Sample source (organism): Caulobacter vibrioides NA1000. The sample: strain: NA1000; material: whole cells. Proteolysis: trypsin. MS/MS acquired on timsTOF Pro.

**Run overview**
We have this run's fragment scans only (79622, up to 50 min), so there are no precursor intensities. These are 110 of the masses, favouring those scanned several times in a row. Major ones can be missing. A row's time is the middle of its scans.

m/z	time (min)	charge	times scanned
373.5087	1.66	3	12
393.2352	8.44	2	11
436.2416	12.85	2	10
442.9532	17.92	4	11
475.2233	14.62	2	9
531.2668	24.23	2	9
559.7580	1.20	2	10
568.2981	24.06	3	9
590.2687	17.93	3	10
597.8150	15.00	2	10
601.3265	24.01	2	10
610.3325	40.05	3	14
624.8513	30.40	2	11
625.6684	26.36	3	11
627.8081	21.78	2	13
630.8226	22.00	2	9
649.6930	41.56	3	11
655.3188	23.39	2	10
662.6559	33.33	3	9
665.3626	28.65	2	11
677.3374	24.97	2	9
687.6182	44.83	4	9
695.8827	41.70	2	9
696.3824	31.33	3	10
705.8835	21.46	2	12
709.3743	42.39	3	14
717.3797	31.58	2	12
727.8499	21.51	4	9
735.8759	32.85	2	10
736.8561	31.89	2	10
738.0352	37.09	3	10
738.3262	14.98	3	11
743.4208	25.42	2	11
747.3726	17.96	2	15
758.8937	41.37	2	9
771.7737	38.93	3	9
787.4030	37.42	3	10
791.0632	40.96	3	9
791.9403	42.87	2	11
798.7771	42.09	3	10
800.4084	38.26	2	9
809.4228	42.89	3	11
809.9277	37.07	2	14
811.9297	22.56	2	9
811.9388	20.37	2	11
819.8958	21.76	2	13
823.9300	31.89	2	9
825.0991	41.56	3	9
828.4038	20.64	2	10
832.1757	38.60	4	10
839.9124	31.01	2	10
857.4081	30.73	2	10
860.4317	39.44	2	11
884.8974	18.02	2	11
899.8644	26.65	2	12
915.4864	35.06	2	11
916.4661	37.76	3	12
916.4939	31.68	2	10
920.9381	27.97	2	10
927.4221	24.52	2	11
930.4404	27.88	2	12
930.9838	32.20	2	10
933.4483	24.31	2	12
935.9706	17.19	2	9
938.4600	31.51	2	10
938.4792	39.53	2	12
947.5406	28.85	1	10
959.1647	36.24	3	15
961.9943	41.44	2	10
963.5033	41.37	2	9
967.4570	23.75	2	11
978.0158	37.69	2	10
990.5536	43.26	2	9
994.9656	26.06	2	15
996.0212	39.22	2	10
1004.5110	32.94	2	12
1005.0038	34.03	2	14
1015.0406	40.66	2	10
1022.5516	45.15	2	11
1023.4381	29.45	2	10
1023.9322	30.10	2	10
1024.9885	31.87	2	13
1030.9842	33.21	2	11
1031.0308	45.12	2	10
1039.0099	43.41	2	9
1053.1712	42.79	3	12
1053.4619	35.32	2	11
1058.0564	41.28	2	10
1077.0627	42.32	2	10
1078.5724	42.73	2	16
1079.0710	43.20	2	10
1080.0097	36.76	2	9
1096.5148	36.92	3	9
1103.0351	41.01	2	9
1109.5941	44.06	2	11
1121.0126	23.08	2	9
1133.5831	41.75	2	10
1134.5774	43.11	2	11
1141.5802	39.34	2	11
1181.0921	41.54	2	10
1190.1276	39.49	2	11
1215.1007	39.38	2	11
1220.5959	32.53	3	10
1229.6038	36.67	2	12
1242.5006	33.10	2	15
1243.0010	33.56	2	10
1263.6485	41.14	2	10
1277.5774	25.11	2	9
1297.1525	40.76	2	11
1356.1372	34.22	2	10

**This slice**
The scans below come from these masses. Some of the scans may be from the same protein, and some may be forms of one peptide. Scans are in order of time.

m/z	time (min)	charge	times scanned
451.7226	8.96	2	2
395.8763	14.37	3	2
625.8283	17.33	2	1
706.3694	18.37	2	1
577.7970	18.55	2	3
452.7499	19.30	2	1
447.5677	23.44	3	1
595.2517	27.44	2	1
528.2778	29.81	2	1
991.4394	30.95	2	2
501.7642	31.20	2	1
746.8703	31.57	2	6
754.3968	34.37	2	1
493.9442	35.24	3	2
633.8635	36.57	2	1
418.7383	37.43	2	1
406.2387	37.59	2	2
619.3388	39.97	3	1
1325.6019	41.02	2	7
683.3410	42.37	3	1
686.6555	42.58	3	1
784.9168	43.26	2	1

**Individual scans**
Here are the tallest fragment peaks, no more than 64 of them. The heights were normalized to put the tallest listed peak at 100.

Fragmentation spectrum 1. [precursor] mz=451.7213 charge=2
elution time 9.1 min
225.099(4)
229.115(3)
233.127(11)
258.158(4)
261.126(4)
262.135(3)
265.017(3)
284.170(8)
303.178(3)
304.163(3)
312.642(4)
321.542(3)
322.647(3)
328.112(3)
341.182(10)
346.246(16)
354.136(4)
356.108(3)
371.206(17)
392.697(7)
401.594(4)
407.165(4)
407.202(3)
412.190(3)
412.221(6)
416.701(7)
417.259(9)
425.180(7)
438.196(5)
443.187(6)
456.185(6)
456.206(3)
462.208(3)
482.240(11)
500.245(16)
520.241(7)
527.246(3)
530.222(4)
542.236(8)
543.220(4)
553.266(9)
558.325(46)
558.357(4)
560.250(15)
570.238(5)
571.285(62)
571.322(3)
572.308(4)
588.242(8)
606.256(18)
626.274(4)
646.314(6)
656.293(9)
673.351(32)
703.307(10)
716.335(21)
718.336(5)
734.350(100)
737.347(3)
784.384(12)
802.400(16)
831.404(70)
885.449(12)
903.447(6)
Fragment matches: 225.099 is internal SH, 233.127 is internal PY-CO, 261.126 is internal PY, 284.170 is y2, 304.163 is a3, 371.206 is y3, 407.202 is y7-H2O++, 425.180 is internal AESH, 482.240 is y4-H2O, 500.245 is y4, 571.285 is y5, 716.335 is y6-H2O, 734.350 is y6, 831.404 is y7
Candidate peptides:
* APYAESHK (confidence 0.99)
Source protein: UPF0056 inner membrane protein (CCNA_00105, A0A0H3C3S7)
Further peaks fit a co-eluting peptide: VEDPDKAK, 2+, precursor 451.23. Ions: 346.246 is y3, 558.325 is y5, 673.351 is y6, 802.400 is y7

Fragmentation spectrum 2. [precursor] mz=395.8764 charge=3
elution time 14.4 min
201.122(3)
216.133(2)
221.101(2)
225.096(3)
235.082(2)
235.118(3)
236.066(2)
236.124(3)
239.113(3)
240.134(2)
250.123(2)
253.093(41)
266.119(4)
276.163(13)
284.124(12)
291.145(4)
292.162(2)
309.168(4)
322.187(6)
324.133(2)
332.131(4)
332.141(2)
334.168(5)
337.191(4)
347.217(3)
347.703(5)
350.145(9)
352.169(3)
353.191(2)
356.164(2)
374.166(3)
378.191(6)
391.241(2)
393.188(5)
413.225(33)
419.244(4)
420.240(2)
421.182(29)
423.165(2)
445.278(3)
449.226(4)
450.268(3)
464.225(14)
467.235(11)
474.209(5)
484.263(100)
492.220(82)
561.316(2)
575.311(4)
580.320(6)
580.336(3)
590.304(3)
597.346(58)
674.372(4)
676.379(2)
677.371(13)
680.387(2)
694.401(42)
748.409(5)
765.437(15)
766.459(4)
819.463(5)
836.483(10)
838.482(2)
Fragment matches: 221.101 is internal HT-H2O, 225.096 is a2, 235.082 is b2-H2O, 239.113 is internal HT, 240.134 is internal PAA, 253.093 is b2, 276.163 is y2, 284.124 is internal DPA, 322.187 is internal IAH, 332.131 is b3-H2O, 347.703 is y6++, 350.145 is b3, 378.191 is b8-H2O++, 393.188 is a4, 413.225 is y3, 421.182 is b4, 450.268 is internal PAAPI, 464.225 is a5, 467.235 is y4-NH3, 474.209 is b5-H2O, 484.263 is y4, 492.220 is b5, 580.320 is y5-NH3, 597.346 is y5, 677.371 is y6-NH3, 694.401 is y6, 748.409 is y7-NH3, 765.437 is y7
Candidate peptides:
* HDPAAPIAHTR (confidence 0.99)
Source protein: 5-methylcytosine-specific restriction enzyme MRR (CCNA_00658, A0A0H3C4A5)

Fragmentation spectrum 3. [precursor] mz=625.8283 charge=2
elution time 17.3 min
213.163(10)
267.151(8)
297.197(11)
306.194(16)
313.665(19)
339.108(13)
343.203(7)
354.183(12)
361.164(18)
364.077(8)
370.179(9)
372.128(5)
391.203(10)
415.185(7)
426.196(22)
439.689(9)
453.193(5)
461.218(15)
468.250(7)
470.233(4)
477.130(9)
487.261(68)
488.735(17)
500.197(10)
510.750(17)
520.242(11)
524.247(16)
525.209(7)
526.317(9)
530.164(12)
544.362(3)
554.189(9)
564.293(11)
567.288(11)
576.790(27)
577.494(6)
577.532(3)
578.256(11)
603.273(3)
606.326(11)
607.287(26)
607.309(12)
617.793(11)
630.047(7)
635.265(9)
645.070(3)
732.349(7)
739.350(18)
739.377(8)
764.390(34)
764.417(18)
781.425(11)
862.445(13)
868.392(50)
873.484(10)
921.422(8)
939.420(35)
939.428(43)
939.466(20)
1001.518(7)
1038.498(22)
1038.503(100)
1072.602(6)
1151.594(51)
Fragment matches: 213.163 is b2, 370.179 is y6++, 415.185 is internal VAED, 461.218 is y8-H2O++, 470.233 is y4-NH3, 487.261 is y4, 510.750 is y9-H2O++, 567.288 is y10-H2O++, 739.350 is y6, 764.390 is b7, 868.392 is y7, 921.422 is y8-H2O, 939.428 is y8, 1038.498 is y9
Candidate peptides:
* VLVAEDHPTNR (confidence 0.99)
Source protein: histidine kinase (CCNA_02606, A0A0H3CCJ6)

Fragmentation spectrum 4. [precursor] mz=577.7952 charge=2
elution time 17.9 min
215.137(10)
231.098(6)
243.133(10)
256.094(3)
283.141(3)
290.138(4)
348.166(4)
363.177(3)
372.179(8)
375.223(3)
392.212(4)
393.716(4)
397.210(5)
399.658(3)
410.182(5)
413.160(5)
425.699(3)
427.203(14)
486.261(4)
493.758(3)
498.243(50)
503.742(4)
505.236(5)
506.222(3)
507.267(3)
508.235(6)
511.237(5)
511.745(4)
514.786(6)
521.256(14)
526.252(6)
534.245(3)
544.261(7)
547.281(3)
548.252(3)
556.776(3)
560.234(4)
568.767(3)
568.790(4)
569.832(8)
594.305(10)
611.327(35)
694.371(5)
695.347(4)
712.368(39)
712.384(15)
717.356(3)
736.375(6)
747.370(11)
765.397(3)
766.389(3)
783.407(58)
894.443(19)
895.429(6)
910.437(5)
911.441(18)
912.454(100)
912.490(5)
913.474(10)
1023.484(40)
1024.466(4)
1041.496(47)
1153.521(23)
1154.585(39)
Fragment matches: 215.137 is a2, 243.133 is b2, 372.179 is b3, 392.212 is y7++, 410.182 is y3-NH3, 427.203 is y3, 498.243 is y4, 521.256 is y9++, 526.252 is b5-H2O, 544.261 is b5, 568.790 is parent-H2O++, 594.305 is y5-NH3, 611.327 is y5, 694.371 is y6-H2O, 695.347 is y6-NH3, 712.368 is y6, 765.397 is y7-H2O, 766.389 is y7-NH3, 783.407 is y7, 894.443 is y8-H2O, 895.429 is y8-NH3, 912.454 is y8, 1023.484 is y9-H2O, 1024.466 is y9-NH3, 1041.496 is y9, 1154.585 is parent
Candidate peptides:
* IEEATLAHDR (confidence 0.99)
Source protein: MarR-family transcriptional regulator (CCNA_02474, A0A0H3C962)

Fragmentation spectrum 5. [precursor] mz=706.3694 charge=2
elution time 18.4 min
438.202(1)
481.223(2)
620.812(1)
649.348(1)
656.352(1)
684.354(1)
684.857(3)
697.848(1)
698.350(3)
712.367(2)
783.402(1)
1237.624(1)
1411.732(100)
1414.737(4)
Fragment matches: 481.223 is y4-NH3, 697.848 is parent-NH3++, 712.367 is y6, 783.402 is y7, 1237.624 is b11, 1411.732 is parent
Candidate peptides:
* TRIEEATLAHDR (confidence 0.90)
Source protein: MarR-family transcriptional regulator (CCNA_02474, A0A0H3C962)

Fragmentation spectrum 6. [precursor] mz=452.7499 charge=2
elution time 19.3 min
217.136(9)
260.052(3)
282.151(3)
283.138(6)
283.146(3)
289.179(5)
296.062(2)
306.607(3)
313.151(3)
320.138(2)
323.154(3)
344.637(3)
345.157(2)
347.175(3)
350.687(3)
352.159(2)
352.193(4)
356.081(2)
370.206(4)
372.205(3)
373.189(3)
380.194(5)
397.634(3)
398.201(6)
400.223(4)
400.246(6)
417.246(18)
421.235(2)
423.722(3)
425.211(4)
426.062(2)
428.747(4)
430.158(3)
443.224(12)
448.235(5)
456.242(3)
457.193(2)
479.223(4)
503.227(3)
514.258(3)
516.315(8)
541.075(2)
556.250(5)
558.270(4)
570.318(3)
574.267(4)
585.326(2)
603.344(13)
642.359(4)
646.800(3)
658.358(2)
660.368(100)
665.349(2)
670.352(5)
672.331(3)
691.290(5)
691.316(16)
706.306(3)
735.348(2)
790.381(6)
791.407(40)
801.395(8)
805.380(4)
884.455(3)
Fragment matches: 217.136 is a2, 370.206 is internal VQAA, 400.223 is y4-NH3, 417.246 is y4, 516.315 is y5, 603.344 is y6, 642.359 is y7-H2O, 660.368 is y7, 791.407 is y8
Candidate peptides:
* LMGSVQAAK (confidence 0.99)
Source protein: 5-methylcytosine-specific restriction enzyme MRR (CCNA_00658, A0A0H3C4A5)

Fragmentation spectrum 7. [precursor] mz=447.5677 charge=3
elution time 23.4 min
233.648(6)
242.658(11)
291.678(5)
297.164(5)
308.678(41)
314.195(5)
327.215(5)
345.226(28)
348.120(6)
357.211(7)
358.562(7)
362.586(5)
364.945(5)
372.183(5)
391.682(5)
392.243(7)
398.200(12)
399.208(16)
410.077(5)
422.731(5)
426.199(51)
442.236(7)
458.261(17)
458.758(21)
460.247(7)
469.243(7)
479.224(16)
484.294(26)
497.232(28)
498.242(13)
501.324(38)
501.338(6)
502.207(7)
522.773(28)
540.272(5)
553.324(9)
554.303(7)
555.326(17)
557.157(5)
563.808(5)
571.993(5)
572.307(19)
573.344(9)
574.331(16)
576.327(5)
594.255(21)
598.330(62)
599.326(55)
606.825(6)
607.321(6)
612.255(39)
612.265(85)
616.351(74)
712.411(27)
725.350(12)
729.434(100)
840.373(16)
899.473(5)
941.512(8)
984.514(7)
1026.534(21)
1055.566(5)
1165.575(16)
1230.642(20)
Fragment matches: 308.678 is y6++, 327.215 is y3-H2O, 345.226 is y3, 598.330 is y6-H2O, 599.326 is y6-NH3, 606.825 is y12-NH3++, 616.351 is y6, 725.350 is b7, 984.514 is y9-H2O, 1055.566 is y10-H2O
Candidate peptides:
* [Gln->pyro-Glu]-QGVALWSGDVVAR (confidence 0.25)
* DVAPLAPRC[Carbamidomethyl]WR (confidence 0.05)
More than one peptide fits the precursor and some of the fragments.
Source protein: DUF5110 domain-containing protein (CA606_19460, A0A290MQL8), if the peptide is right

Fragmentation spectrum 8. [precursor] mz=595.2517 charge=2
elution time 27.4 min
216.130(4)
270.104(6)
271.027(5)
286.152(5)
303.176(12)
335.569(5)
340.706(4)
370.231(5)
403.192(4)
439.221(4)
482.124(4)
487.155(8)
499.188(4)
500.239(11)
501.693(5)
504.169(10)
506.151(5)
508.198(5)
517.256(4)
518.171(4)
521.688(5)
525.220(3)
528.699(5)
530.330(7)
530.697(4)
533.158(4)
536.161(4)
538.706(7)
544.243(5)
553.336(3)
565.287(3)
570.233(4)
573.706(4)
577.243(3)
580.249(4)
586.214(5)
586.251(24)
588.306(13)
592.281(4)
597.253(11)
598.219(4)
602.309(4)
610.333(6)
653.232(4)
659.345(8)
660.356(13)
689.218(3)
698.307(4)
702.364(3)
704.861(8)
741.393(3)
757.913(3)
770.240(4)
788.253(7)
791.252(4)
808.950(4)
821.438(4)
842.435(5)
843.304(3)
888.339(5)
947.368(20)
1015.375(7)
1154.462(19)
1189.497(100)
Fragment matches: no ion series assigned
Candidate peptides: none found

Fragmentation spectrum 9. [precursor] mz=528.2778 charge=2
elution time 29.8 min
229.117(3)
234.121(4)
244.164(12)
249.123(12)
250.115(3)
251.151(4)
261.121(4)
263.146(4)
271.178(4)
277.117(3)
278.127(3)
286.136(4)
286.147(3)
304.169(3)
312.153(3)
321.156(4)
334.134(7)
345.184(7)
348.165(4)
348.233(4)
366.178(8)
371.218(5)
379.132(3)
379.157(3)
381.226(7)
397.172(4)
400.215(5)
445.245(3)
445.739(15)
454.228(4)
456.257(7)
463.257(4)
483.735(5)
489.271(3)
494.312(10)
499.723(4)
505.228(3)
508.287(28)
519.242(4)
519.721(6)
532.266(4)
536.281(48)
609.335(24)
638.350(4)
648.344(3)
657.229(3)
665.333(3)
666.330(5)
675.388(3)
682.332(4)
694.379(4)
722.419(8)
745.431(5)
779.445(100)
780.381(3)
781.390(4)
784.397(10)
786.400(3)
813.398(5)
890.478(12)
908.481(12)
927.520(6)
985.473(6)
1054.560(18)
Fragment matches: 229.117 is internal LD, 244.164 is y2, 249.123 is a2, 251.151 is internal LH, 277.117 is b2, 334.134 is b3, 366.178 is internal DLH, 381.226 is y3, 445.739 is y8-H2O++, 494.312 is y4, 609.335 is y5, 722.419 is y6, 779.445 is y7, 890.478 is y8-H2O, 908.481 is y8
Candidate peptides:
* FEGLDLHPK (confidence 0.99)
Source protein: Endonuclease III (nth, A0A0H3CCN1)

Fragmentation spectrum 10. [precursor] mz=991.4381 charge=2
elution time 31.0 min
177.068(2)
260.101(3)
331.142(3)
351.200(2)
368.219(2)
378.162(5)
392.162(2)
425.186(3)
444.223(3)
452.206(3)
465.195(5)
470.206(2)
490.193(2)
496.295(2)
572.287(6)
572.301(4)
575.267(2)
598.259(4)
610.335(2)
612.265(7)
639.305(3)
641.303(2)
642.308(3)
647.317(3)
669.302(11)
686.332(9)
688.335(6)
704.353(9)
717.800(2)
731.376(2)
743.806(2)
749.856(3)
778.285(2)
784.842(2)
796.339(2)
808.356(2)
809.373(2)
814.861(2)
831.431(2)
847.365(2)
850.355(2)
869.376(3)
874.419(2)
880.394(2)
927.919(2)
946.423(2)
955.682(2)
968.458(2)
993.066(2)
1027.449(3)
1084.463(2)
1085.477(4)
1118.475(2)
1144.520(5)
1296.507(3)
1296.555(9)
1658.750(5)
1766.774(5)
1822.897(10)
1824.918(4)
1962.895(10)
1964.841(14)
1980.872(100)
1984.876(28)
Fragment matches: 444.223 is b5, 572.287 is b6, 647.317 is y6, 669.302 is b7-NH3, 686.332 is b7, 704.353 is y7, 796.339 is y15-H2O++, 847.365 is y8-NH3, 880.394 is b9-H2O, 1027.449 is y9, 1084.463 is y10, 1118.475 is b11, 1296.555 is y12
Candidate peptides:
* AGMLAQNPDGYC[Carbamidomethyl]GC[Carbamidomethyl]GAAIR (confidence 0.90)
Source protein: 3-oxoadipate enol-lactonase/4-carboxymuconolactone decarboxylase (CCNA_02494, A0A0H3C984)

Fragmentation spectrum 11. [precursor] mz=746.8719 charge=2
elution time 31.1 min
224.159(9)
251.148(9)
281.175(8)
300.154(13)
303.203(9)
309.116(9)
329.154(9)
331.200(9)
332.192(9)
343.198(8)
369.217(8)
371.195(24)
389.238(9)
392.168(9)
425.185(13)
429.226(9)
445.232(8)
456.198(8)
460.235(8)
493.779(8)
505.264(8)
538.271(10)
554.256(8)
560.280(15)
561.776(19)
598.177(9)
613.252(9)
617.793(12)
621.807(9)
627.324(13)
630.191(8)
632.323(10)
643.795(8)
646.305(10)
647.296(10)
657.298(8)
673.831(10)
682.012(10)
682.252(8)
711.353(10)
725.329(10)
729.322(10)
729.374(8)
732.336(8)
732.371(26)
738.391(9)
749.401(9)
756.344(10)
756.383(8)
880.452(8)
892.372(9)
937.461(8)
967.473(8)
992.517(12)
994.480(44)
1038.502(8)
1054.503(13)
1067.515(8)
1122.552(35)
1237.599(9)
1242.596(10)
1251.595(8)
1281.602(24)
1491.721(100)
Fragment matches: 300.154 is internal GLE, 343.198 is a4, 371.195 is b4, 389.238 is y3, 460.235 is y8-H2O++, 538.271 is b6-H2O, 561.776 is y10++, 617.793 is y11-NH3++, 632.323 is y5, 673.831 is y12-H2O++, 711.353 is y13++, 880.452 is y7, 937.461 is y8, 994.480 is y9, 1122.552 is y10, 1251.595 is y11
Candidate peptides:
* AGLEQGGFTQDELK (confidence 0.99)
Source protein: 3-oxoadipate enol-lactonase/4-carboxymuconolactone decarboxylase (CCNA_02494, A0A0H3C984)

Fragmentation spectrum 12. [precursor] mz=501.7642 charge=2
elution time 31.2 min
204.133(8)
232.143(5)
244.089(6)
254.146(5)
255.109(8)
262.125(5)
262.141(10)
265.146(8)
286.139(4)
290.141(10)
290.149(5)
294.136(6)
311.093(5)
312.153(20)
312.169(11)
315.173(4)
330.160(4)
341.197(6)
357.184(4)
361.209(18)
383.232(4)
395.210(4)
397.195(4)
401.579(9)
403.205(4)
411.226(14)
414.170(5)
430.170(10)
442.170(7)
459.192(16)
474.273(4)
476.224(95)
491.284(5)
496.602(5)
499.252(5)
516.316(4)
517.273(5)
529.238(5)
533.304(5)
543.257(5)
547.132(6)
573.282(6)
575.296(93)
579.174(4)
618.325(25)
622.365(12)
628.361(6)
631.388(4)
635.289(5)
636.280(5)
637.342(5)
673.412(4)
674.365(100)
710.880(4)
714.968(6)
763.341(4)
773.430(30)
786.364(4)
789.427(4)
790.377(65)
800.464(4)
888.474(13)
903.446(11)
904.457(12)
Fragment matches: 262.141 is y2, 265.146 is y4-H2O++, 361.209 is y3, 618.325 is y5, 790.377 is y7
Candidate peptides:
* VLGDAWVDK (confidence 0.99)
Source protein: 3-oxoadipate enol-lactonase/4-carboxymuconolactone decarboxylase (CCNA_02494, A0A0H3C984)
Further peaks fit a co-eluting peptide: ETVVVWDR, 2+, precursor 502.26. Ions: 290.149 is y2, 476.224 is y3, 575.296 is y4, 674.365 is y5, 773.430 is y6

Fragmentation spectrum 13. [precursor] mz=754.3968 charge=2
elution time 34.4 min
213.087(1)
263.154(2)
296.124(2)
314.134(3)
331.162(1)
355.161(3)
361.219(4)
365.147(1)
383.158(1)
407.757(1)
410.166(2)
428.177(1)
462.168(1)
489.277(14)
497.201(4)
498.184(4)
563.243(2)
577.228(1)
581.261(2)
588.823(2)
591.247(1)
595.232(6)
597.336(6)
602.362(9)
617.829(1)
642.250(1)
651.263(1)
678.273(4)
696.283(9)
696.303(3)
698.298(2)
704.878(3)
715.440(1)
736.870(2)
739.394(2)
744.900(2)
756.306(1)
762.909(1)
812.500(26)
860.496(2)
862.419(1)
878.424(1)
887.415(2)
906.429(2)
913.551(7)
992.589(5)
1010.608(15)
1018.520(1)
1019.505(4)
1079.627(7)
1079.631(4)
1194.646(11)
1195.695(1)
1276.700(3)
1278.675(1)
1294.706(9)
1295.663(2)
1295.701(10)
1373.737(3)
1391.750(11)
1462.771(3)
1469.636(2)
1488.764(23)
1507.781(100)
Fragment matches: 489.277 is y5, 602.362 is y6, 906.429 is b10, 1019.505 is b11, 1507.781 is parent
Candidate peptides:
* AEAAGPSQPPLTARAA (confidence 0.60)
Source protein: Uncharacterized protein (CCNA_02784, A0A0H3C9Z5), if the peptide is right

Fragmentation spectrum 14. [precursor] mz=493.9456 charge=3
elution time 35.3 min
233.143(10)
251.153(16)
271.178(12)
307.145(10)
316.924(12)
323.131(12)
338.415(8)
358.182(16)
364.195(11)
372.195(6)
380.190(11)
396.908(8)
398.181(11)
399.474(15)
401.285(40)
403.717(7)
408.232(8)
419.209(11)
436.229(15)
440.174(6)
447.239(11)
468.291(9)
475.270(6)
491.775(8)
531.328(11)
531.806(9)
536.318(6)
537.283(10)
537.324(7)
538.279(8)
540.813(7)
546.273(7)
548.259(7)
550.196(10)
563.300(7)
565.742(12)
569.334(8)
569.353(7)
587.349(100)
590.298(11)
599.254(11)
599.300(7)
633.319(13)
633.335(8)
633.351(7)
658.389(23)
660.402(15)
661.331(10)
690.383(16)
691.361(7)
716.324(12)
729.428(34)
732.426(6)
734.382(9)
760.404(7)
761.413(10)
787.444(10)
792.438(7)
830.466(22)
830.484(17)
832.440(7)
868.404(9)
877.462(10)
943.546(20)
Fragment matches: 271.178 is y2-NH3, 401.285 is y3, 436.229 is internal NALH, 447.239 is b9++, 531.806 is y10-H2O++, 537.283 is b5, 540.813 is y10++, 569.334 is y5-H2O, 587.349 is y5, 633.335 is b6-NH3, 658.389 is y6, 729.428 is y7, 734.382 is b7-NH3, 830.466 is y8, 943.546 is y9
Candidate peptides:
* TNALHLTAAGEILR (confidence 0.99)
Source protein: MarR-family transcriptional regulator (CCNA_02474, A0A0H3C962)

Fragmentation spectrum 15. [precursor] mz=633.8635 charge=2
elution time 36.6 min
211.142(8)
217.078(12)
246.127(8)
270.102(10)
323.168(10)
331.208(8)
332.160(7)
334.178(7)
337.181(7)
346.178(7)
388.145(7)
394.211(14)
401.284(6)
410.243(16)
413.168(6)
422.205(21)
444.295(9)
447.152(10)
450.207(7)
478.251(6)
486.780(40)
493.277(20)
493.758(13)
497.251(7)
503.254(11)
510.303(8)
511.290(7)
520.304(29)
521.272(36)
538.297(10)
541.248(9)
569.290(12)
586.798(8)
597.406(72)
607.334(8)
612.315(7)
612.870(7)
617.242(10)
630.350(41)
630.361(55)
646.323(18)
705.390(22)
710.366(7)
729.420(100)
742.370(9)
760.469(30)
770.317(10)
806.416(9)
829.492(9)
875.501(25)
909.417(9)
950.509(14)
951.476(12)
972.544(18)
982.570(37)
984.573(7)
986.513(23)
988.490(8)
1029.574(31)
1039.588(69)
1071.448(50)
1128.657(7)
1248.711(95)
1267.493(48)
Fragment matches: 331.208 is y3, 410.243 is internal PGVVG, 422.205 is b5-NH3, 444.295 is y4, 510.303 is a6, 511.290 is y11-H2O++, 520.304 is y11++, 521.272 is b6-NH3, 538.297 is b6, 630.361 is y6, 729.420 is y7, 806.416 is b9-NH3, 982.570 is y10, 1039.588 is y11
Candidate peptides:
* QVGPGVVGEIVGR (confidence 0.99)
Source protein: Long-chain-fatty-acid--CoA ligase (CCNA_03292, A0A0H3CCX6)

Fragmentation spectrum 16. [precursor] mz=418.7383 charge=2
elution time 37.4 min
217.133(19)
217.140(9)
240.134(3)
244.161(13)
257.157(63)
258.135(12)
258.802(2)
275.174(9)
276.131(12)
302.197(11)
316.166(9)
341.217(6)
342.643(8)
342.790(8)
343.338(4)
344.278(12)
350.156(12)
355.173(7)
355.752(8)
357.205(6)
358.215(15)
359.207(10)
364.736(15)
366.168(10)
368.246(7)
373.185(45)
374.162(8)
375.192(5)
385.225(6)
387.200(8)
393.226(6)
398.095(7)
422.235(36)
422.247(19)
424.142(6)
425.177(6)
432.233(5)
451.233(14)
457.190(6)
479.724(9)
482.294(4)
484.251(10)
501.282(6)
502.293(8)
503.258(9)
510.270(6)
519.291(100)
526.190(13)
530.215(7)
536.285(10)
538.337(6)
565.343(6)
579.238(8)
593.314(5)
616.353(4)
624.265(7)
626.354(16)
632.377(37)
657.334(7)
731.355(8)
Fragment matches: 275.174 is y2, 358.215 is internal FLP, 373.185 is internal PFQ, 422.235 is y3, 501.282 is y4-H2O, 519.291 is y4, 632.377 is y5
Candidate peptides:
* GFLPFQK (confidence 0.98)
Source protein: Acetyltransferase domain protein (CCNA_01302, A0A0H3C680)

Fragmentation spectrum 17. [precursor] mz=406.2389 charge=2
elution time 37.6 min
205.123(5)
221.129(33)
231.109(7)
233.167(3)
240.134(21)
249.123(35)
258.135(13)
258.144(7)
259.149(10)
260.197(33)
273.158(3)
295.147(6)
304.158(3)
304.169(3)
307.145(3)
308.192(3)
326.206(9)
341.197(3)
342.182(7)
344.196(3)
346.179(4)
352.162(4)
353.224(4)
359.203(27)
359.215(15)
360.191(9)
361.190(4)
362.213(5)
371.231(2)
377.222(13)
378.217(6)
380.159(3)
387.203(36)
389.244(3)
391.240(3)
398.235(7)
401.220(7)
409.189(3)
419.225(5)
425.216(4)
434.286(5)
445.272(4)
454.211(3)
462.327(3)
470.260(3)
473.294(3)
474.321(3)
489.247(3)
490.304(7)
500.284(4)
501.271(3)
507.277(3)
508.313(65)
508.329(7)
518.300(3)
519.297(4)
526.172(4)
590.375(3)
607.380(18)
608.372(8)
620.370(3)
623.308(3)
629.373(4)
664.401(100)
Fragment matches: 221.129 is internal TF-CO, 240.134 is internal GVT-H2O, 249.123 is internal TF, 258.144 is internal GVT, 260.197 is y2, 304.169 is b3, 387.203 is b4-H2O, 490.304 is y4-H2O, 508.313 is y4, 607.380 is y5, 664.401 is y6
Candidate peptides:
* FGVTFLK (confidence 0.95)
Source protein: 3-hydroxybutyryl-CoA dehydratase (CCNA_02658, A0A0H3CCN9)

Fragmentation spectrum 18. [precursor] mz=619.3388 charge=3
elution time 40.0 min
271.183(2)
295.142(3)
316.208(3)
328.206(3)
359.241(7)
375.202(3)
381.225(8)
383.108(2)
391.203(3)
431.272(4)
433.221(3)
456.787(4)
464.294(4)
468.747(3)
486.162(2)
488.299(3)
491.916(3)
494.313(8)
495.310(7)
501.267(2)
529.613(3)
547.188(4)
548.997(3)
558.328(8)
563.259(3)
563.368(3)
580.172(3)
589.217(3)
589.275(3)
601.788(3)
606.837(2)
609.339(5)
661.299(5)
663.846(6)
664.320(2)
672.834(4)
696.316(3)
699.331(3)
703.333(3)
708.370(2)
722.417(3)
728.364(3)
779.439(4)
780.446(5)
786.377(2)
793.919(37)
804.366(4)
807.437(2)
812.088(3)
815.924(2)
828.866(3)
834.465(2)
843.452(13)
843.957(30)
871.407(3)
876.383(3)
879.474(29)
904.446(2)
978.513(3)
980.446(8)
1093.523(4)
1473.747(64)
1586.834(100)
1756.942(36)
Relative to scan 9, this peptide measures about 800.45 Da heavier. The peaks in common include scan 9's y3, y4, y5, y6 and y7.
Fragment matches: 381.225 is y3, 433.221 is internal RFE, 494.313 is y4, 529.613 is y13+++, 609.339 is y5, 663.846 is y11++, 722.417 is y6, 728.364 is y12-H2O++, 779.439 is y7, 793.919 is y13++, 843.452 is y14++, 1473.747 is y12, 1586.834 is y13, 1756.942 is y15
Candidate peptides:
* VAVLFDRFEGLDLHPK (confidence 0.99)
Source protein: Endonuclease III (nth, A0A0H3CCN1)

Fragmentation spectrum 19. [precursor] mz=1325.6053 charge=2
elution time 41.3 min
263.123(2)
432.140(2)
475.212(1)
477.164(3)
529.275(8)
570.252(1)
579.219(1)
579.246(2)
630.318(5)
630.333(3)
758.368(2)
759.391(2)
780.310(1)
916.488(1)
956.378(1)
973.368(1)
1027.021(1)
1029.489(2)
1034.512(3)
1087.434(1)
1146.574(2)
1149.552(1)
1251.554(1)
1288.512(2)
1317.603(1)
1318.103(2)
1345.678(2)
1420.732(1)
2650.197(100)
Fragment matches: no ion series assigned
Candidate peptides: none found

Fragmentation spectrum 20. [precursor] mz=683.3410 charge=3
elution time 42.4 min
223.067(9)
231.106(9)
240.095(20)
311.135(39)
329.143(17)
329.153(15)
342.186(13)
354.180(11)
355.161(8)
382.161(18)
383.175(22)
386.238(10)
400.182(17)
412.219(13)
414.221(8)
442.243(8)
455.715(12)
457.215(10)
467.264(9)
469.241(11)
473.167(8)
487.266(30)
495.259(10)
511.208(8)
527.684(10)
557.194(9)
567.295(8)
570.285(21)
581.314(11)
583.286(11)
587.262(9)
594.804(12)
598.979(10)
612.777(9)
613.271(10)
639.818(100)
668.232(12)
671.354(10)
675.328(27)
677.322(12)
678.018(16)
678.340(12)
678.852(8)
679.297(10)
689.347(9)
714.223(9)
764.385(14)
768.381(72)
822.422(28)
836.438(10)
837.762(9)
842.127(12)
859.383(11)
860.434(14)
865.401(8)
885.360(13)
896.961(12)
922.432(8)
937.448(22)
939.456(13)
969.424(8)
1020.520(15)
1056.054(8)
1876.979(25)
Fragment matches: 240.095 is b2-H2O, 311.135 is b3-H2O, 329.143 is b3, 342.186 is internal PML, 354.180 is y6-H2O++, 400.182 is b4, 442.243 is internal AALW, 487.266 is y4, 495.259 is b5-H2O, 639.818 is y11++, 675.328 is y12++, 768.381 is y13++, 822.422 is y7, 860.434 is y15++, 937.448 is y8
Candidate peptides:
* EQAALWAPMLDPTHPGWK (confidence 0.90)
Source protein: Histidine phosphotransferase ShpA (shpA, A0A0H3C8T5)

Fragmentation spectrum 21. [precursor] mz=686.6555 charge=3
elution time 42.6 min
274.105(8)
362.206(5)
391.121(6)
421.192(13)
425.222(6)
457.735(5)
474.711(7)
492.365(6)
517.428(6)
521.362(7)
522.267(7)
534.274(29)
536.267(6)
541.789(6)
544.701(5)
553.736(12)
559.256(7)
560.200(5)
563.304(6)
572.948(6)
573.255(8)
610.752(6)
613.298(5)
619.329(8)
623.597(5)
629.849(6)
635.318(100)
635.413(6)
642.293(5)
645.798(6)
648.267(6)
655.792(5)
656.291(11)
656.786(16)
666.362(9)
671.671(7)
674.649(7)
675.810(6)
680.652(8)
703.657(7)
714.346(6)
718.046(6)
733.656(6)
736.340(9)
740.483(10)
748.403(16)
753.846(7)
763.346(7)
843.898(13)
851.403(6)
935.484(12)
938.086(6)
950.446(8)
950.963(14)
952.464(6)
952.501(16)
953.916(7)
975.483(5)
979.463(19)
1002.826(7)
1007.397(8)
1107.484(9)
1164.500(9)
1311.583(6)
Fragment matches: 274.105 is b3, 421.192 is y3, 534.274 is y4, 553.736 is b10++, 573.255 is b11-H2O++, 635.318 is y5, 655.792 is b12++, 680.652 is parent-H2O+++, 748.403 is y6, 753.846 is b14-H2O++, 935.484 is y8-NH3, 950.446 is y16++, 952.501 is y8
Candidate peptides:
* TGDVGRFDEEGFLTLMDR (confidence 0.90)
Source protein: Long-chain-fatty-acid--CoA ligase (CCNA_03292, A0A0H3CCX6)

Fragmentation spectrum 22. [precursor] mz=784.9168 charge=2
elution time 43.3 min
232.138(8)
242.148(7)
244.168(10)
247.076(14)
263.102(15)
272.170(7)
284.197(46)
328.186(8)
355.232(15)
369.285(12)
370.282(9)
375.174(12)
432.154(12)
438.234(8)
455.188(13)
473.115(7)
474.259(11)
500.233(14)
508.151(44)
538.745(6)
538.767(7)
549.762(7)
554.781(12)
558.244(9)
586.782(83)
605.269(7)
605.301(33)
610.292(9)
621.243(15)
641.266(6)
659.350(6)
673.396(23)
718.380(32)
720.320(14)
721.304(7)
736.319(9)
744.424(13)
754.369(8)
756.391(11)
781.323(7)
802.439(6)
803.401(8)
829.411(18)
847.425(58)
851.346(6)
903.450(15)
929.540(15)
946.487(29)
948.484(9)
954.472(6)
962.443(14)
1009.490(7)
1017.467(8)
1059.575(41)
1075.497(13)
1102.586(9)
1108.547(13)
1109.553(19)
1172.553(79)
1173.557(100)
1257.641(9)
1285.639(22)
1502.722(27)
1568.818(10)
Fragment matches: 272.170 is y2, 284.197 is b3, 455.188 is internal PGDGGA, 554.781 is y11-CH4SO++, 586.782 is y11++, 718.380 is y5, 829.411 is y7-NH3, 903.450 is y8, 1075.497 is y10, 1108.547 is y11-CH4SO, 1172.553 is y11, 1173.557 is y11 isotope, 1285.639 is y12, 1568.818 is parent
Candidate peptides:
* LGLIPGDGGAWLM[Oxidation]PR (confidence 0.90)
Source protein: 3-hydroxybutyryl-CoA dehydratase (CCNA_02658, A0A0H3CCN9)
Further peaks fit a co-eluting peptide: DMGGM[Oxidation]LVELMETPK, 2+, precursor 783.87. Ions: 244.168 is y2, 247.076 is b2, 474.259 is y4, 508.151 is b5, 605.301 is y5, 847.425 is y7, 946.487 is y8, 1059.575 is y9

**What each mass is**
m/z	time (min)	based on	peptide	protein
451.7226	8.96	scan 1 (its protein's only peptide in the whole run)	APYAESHK	UPF0056 inner membrane protein (A0A0H3C3S7) (rests on one peptide)
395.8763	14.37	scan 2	HDPAAPIAHTR	5-methylcytosine-specific restriction enzyme MRR (A0A0H3C4A5)
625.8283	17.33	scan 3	VLVAEDHPTNR	histidine kinase (A0A0H3CCJ6)
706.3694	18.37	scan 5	TRIEEATLAHDR	MarR-family transcriptional regulator (A0A0H3C962)
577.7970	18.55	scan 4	IEEATLAHDR	MarR-family transcriptional regulator (A0A0H3C962)
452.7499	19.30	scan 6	LMGSVQAAK	5-methylcytosine-specific restriction enzyme MRR (A0A0H3C4A5)
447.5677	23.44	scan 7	[Gln->pyro-Glu]-QGVALWSGDVVAR (only a guess)	DUF5110 domain-containing protein (A0A290MQL8), if the peptide is right
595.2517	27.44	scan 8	unknown	-
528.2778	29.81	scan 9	FEGLDLHPK	nth
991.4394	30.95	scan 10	AGMLAQNPDGYC[Carbamidomethyl]GC[Carbamidomethyl]GAAIR	3-oxoadipate enol-lactonase/4-carboxymuconolactone decarboxylase (A0A0H3C984)
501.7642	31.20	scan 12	VLGDAWVDK	3-oxoadipate enol-lactonase/4-carboxymuconolactone decarboxylase (A0A0H3C984)
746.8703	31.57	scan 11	AGLEQGGFTQDELK	3-oxoadipate enol-lactonase/4-carboxymuconolactone decarboxylase (A0A0H3C984)
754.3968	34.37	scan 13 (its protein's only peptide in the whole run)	AEAAGPSQPPLTARAA (uncertain)	Uncharacterized protein (A0A0H3C9Z5), if the peptide is right (rests on one peptide)
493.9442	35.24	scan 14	TNALHLTAAGEILR	MarR-family transcriptional regulator (A0A0H3C962)
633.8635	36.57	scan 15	QVGPGVVGEIVGR	Long-chain-fatty-acid--CoA ligase (A0A0H3CCX6)
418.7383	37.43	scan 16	GFLPFQK	Acetyltransferase domain protein (A0A0H3C680)
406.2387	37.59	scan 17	FGVTFLK	3-hydroxybutyryl-CoA dehydratase (A0A0H3CCN9)
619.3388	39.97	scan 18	VAVLFDRFEGLDLHPK	nth
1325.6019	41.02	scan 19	unknown	-
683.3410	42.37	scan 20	EQAALWAPMLDPTHPGWK	shpA
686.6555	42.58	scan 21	TGDVGRFDEEGFLTLMDR	Long-chain-fatty-acid--CoA ligase (A0A0H3CCX6)
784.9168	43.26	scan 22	LGLIPGDGGAWLM[Oxidation]PR	3-hydroxybutyryl-CoA dehydratase (A0A0H3CCN9)

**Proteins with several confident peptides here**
- Scans 2 and 6: 2 peptides of 5-methylcytosine-specific restriction enzyme MRR (CCNA_00658, A0A0H3C4A5). These scans cover residues 101-111 and 271-279 of its 347 residues.
- Scans 4, 5 and 14: 3 peptides of MarR-family transcriptional regulator (CCNA_02474, A0A0H3C962). These scans cover residues 97-122 of its 158 residues.
- Scans 9 and 18: 2 peptides of Endonuclease III (nth, A0A0H3CCN1). These scans cover residues 35-50 of its 241 residues.
- Scans 10, 11 and 12: 3 peptides of 3-oxoadipate enol-lactonase/4-carboxymuconolactone decarboxylase (CCNA_02494, A0A0H3C984). These scans cover residues 170-188, 284-292 and 350-363 of its 393 residues.
- Scans 15 and 21: 2 peptides of Long-chain-fatty-acid--CoA ligase (CCNA_03292, A0A0H3CCX6). These scans cover residues 350-362 and 393-410 of its 517 residues.
- Scans 17 and 22: 2 peptides of 3-hydroxybutyryl-CoA dehydratase (CCNA_02658, A0A0H3CCN9). These scans cover residues 135-156 of its 265 residues.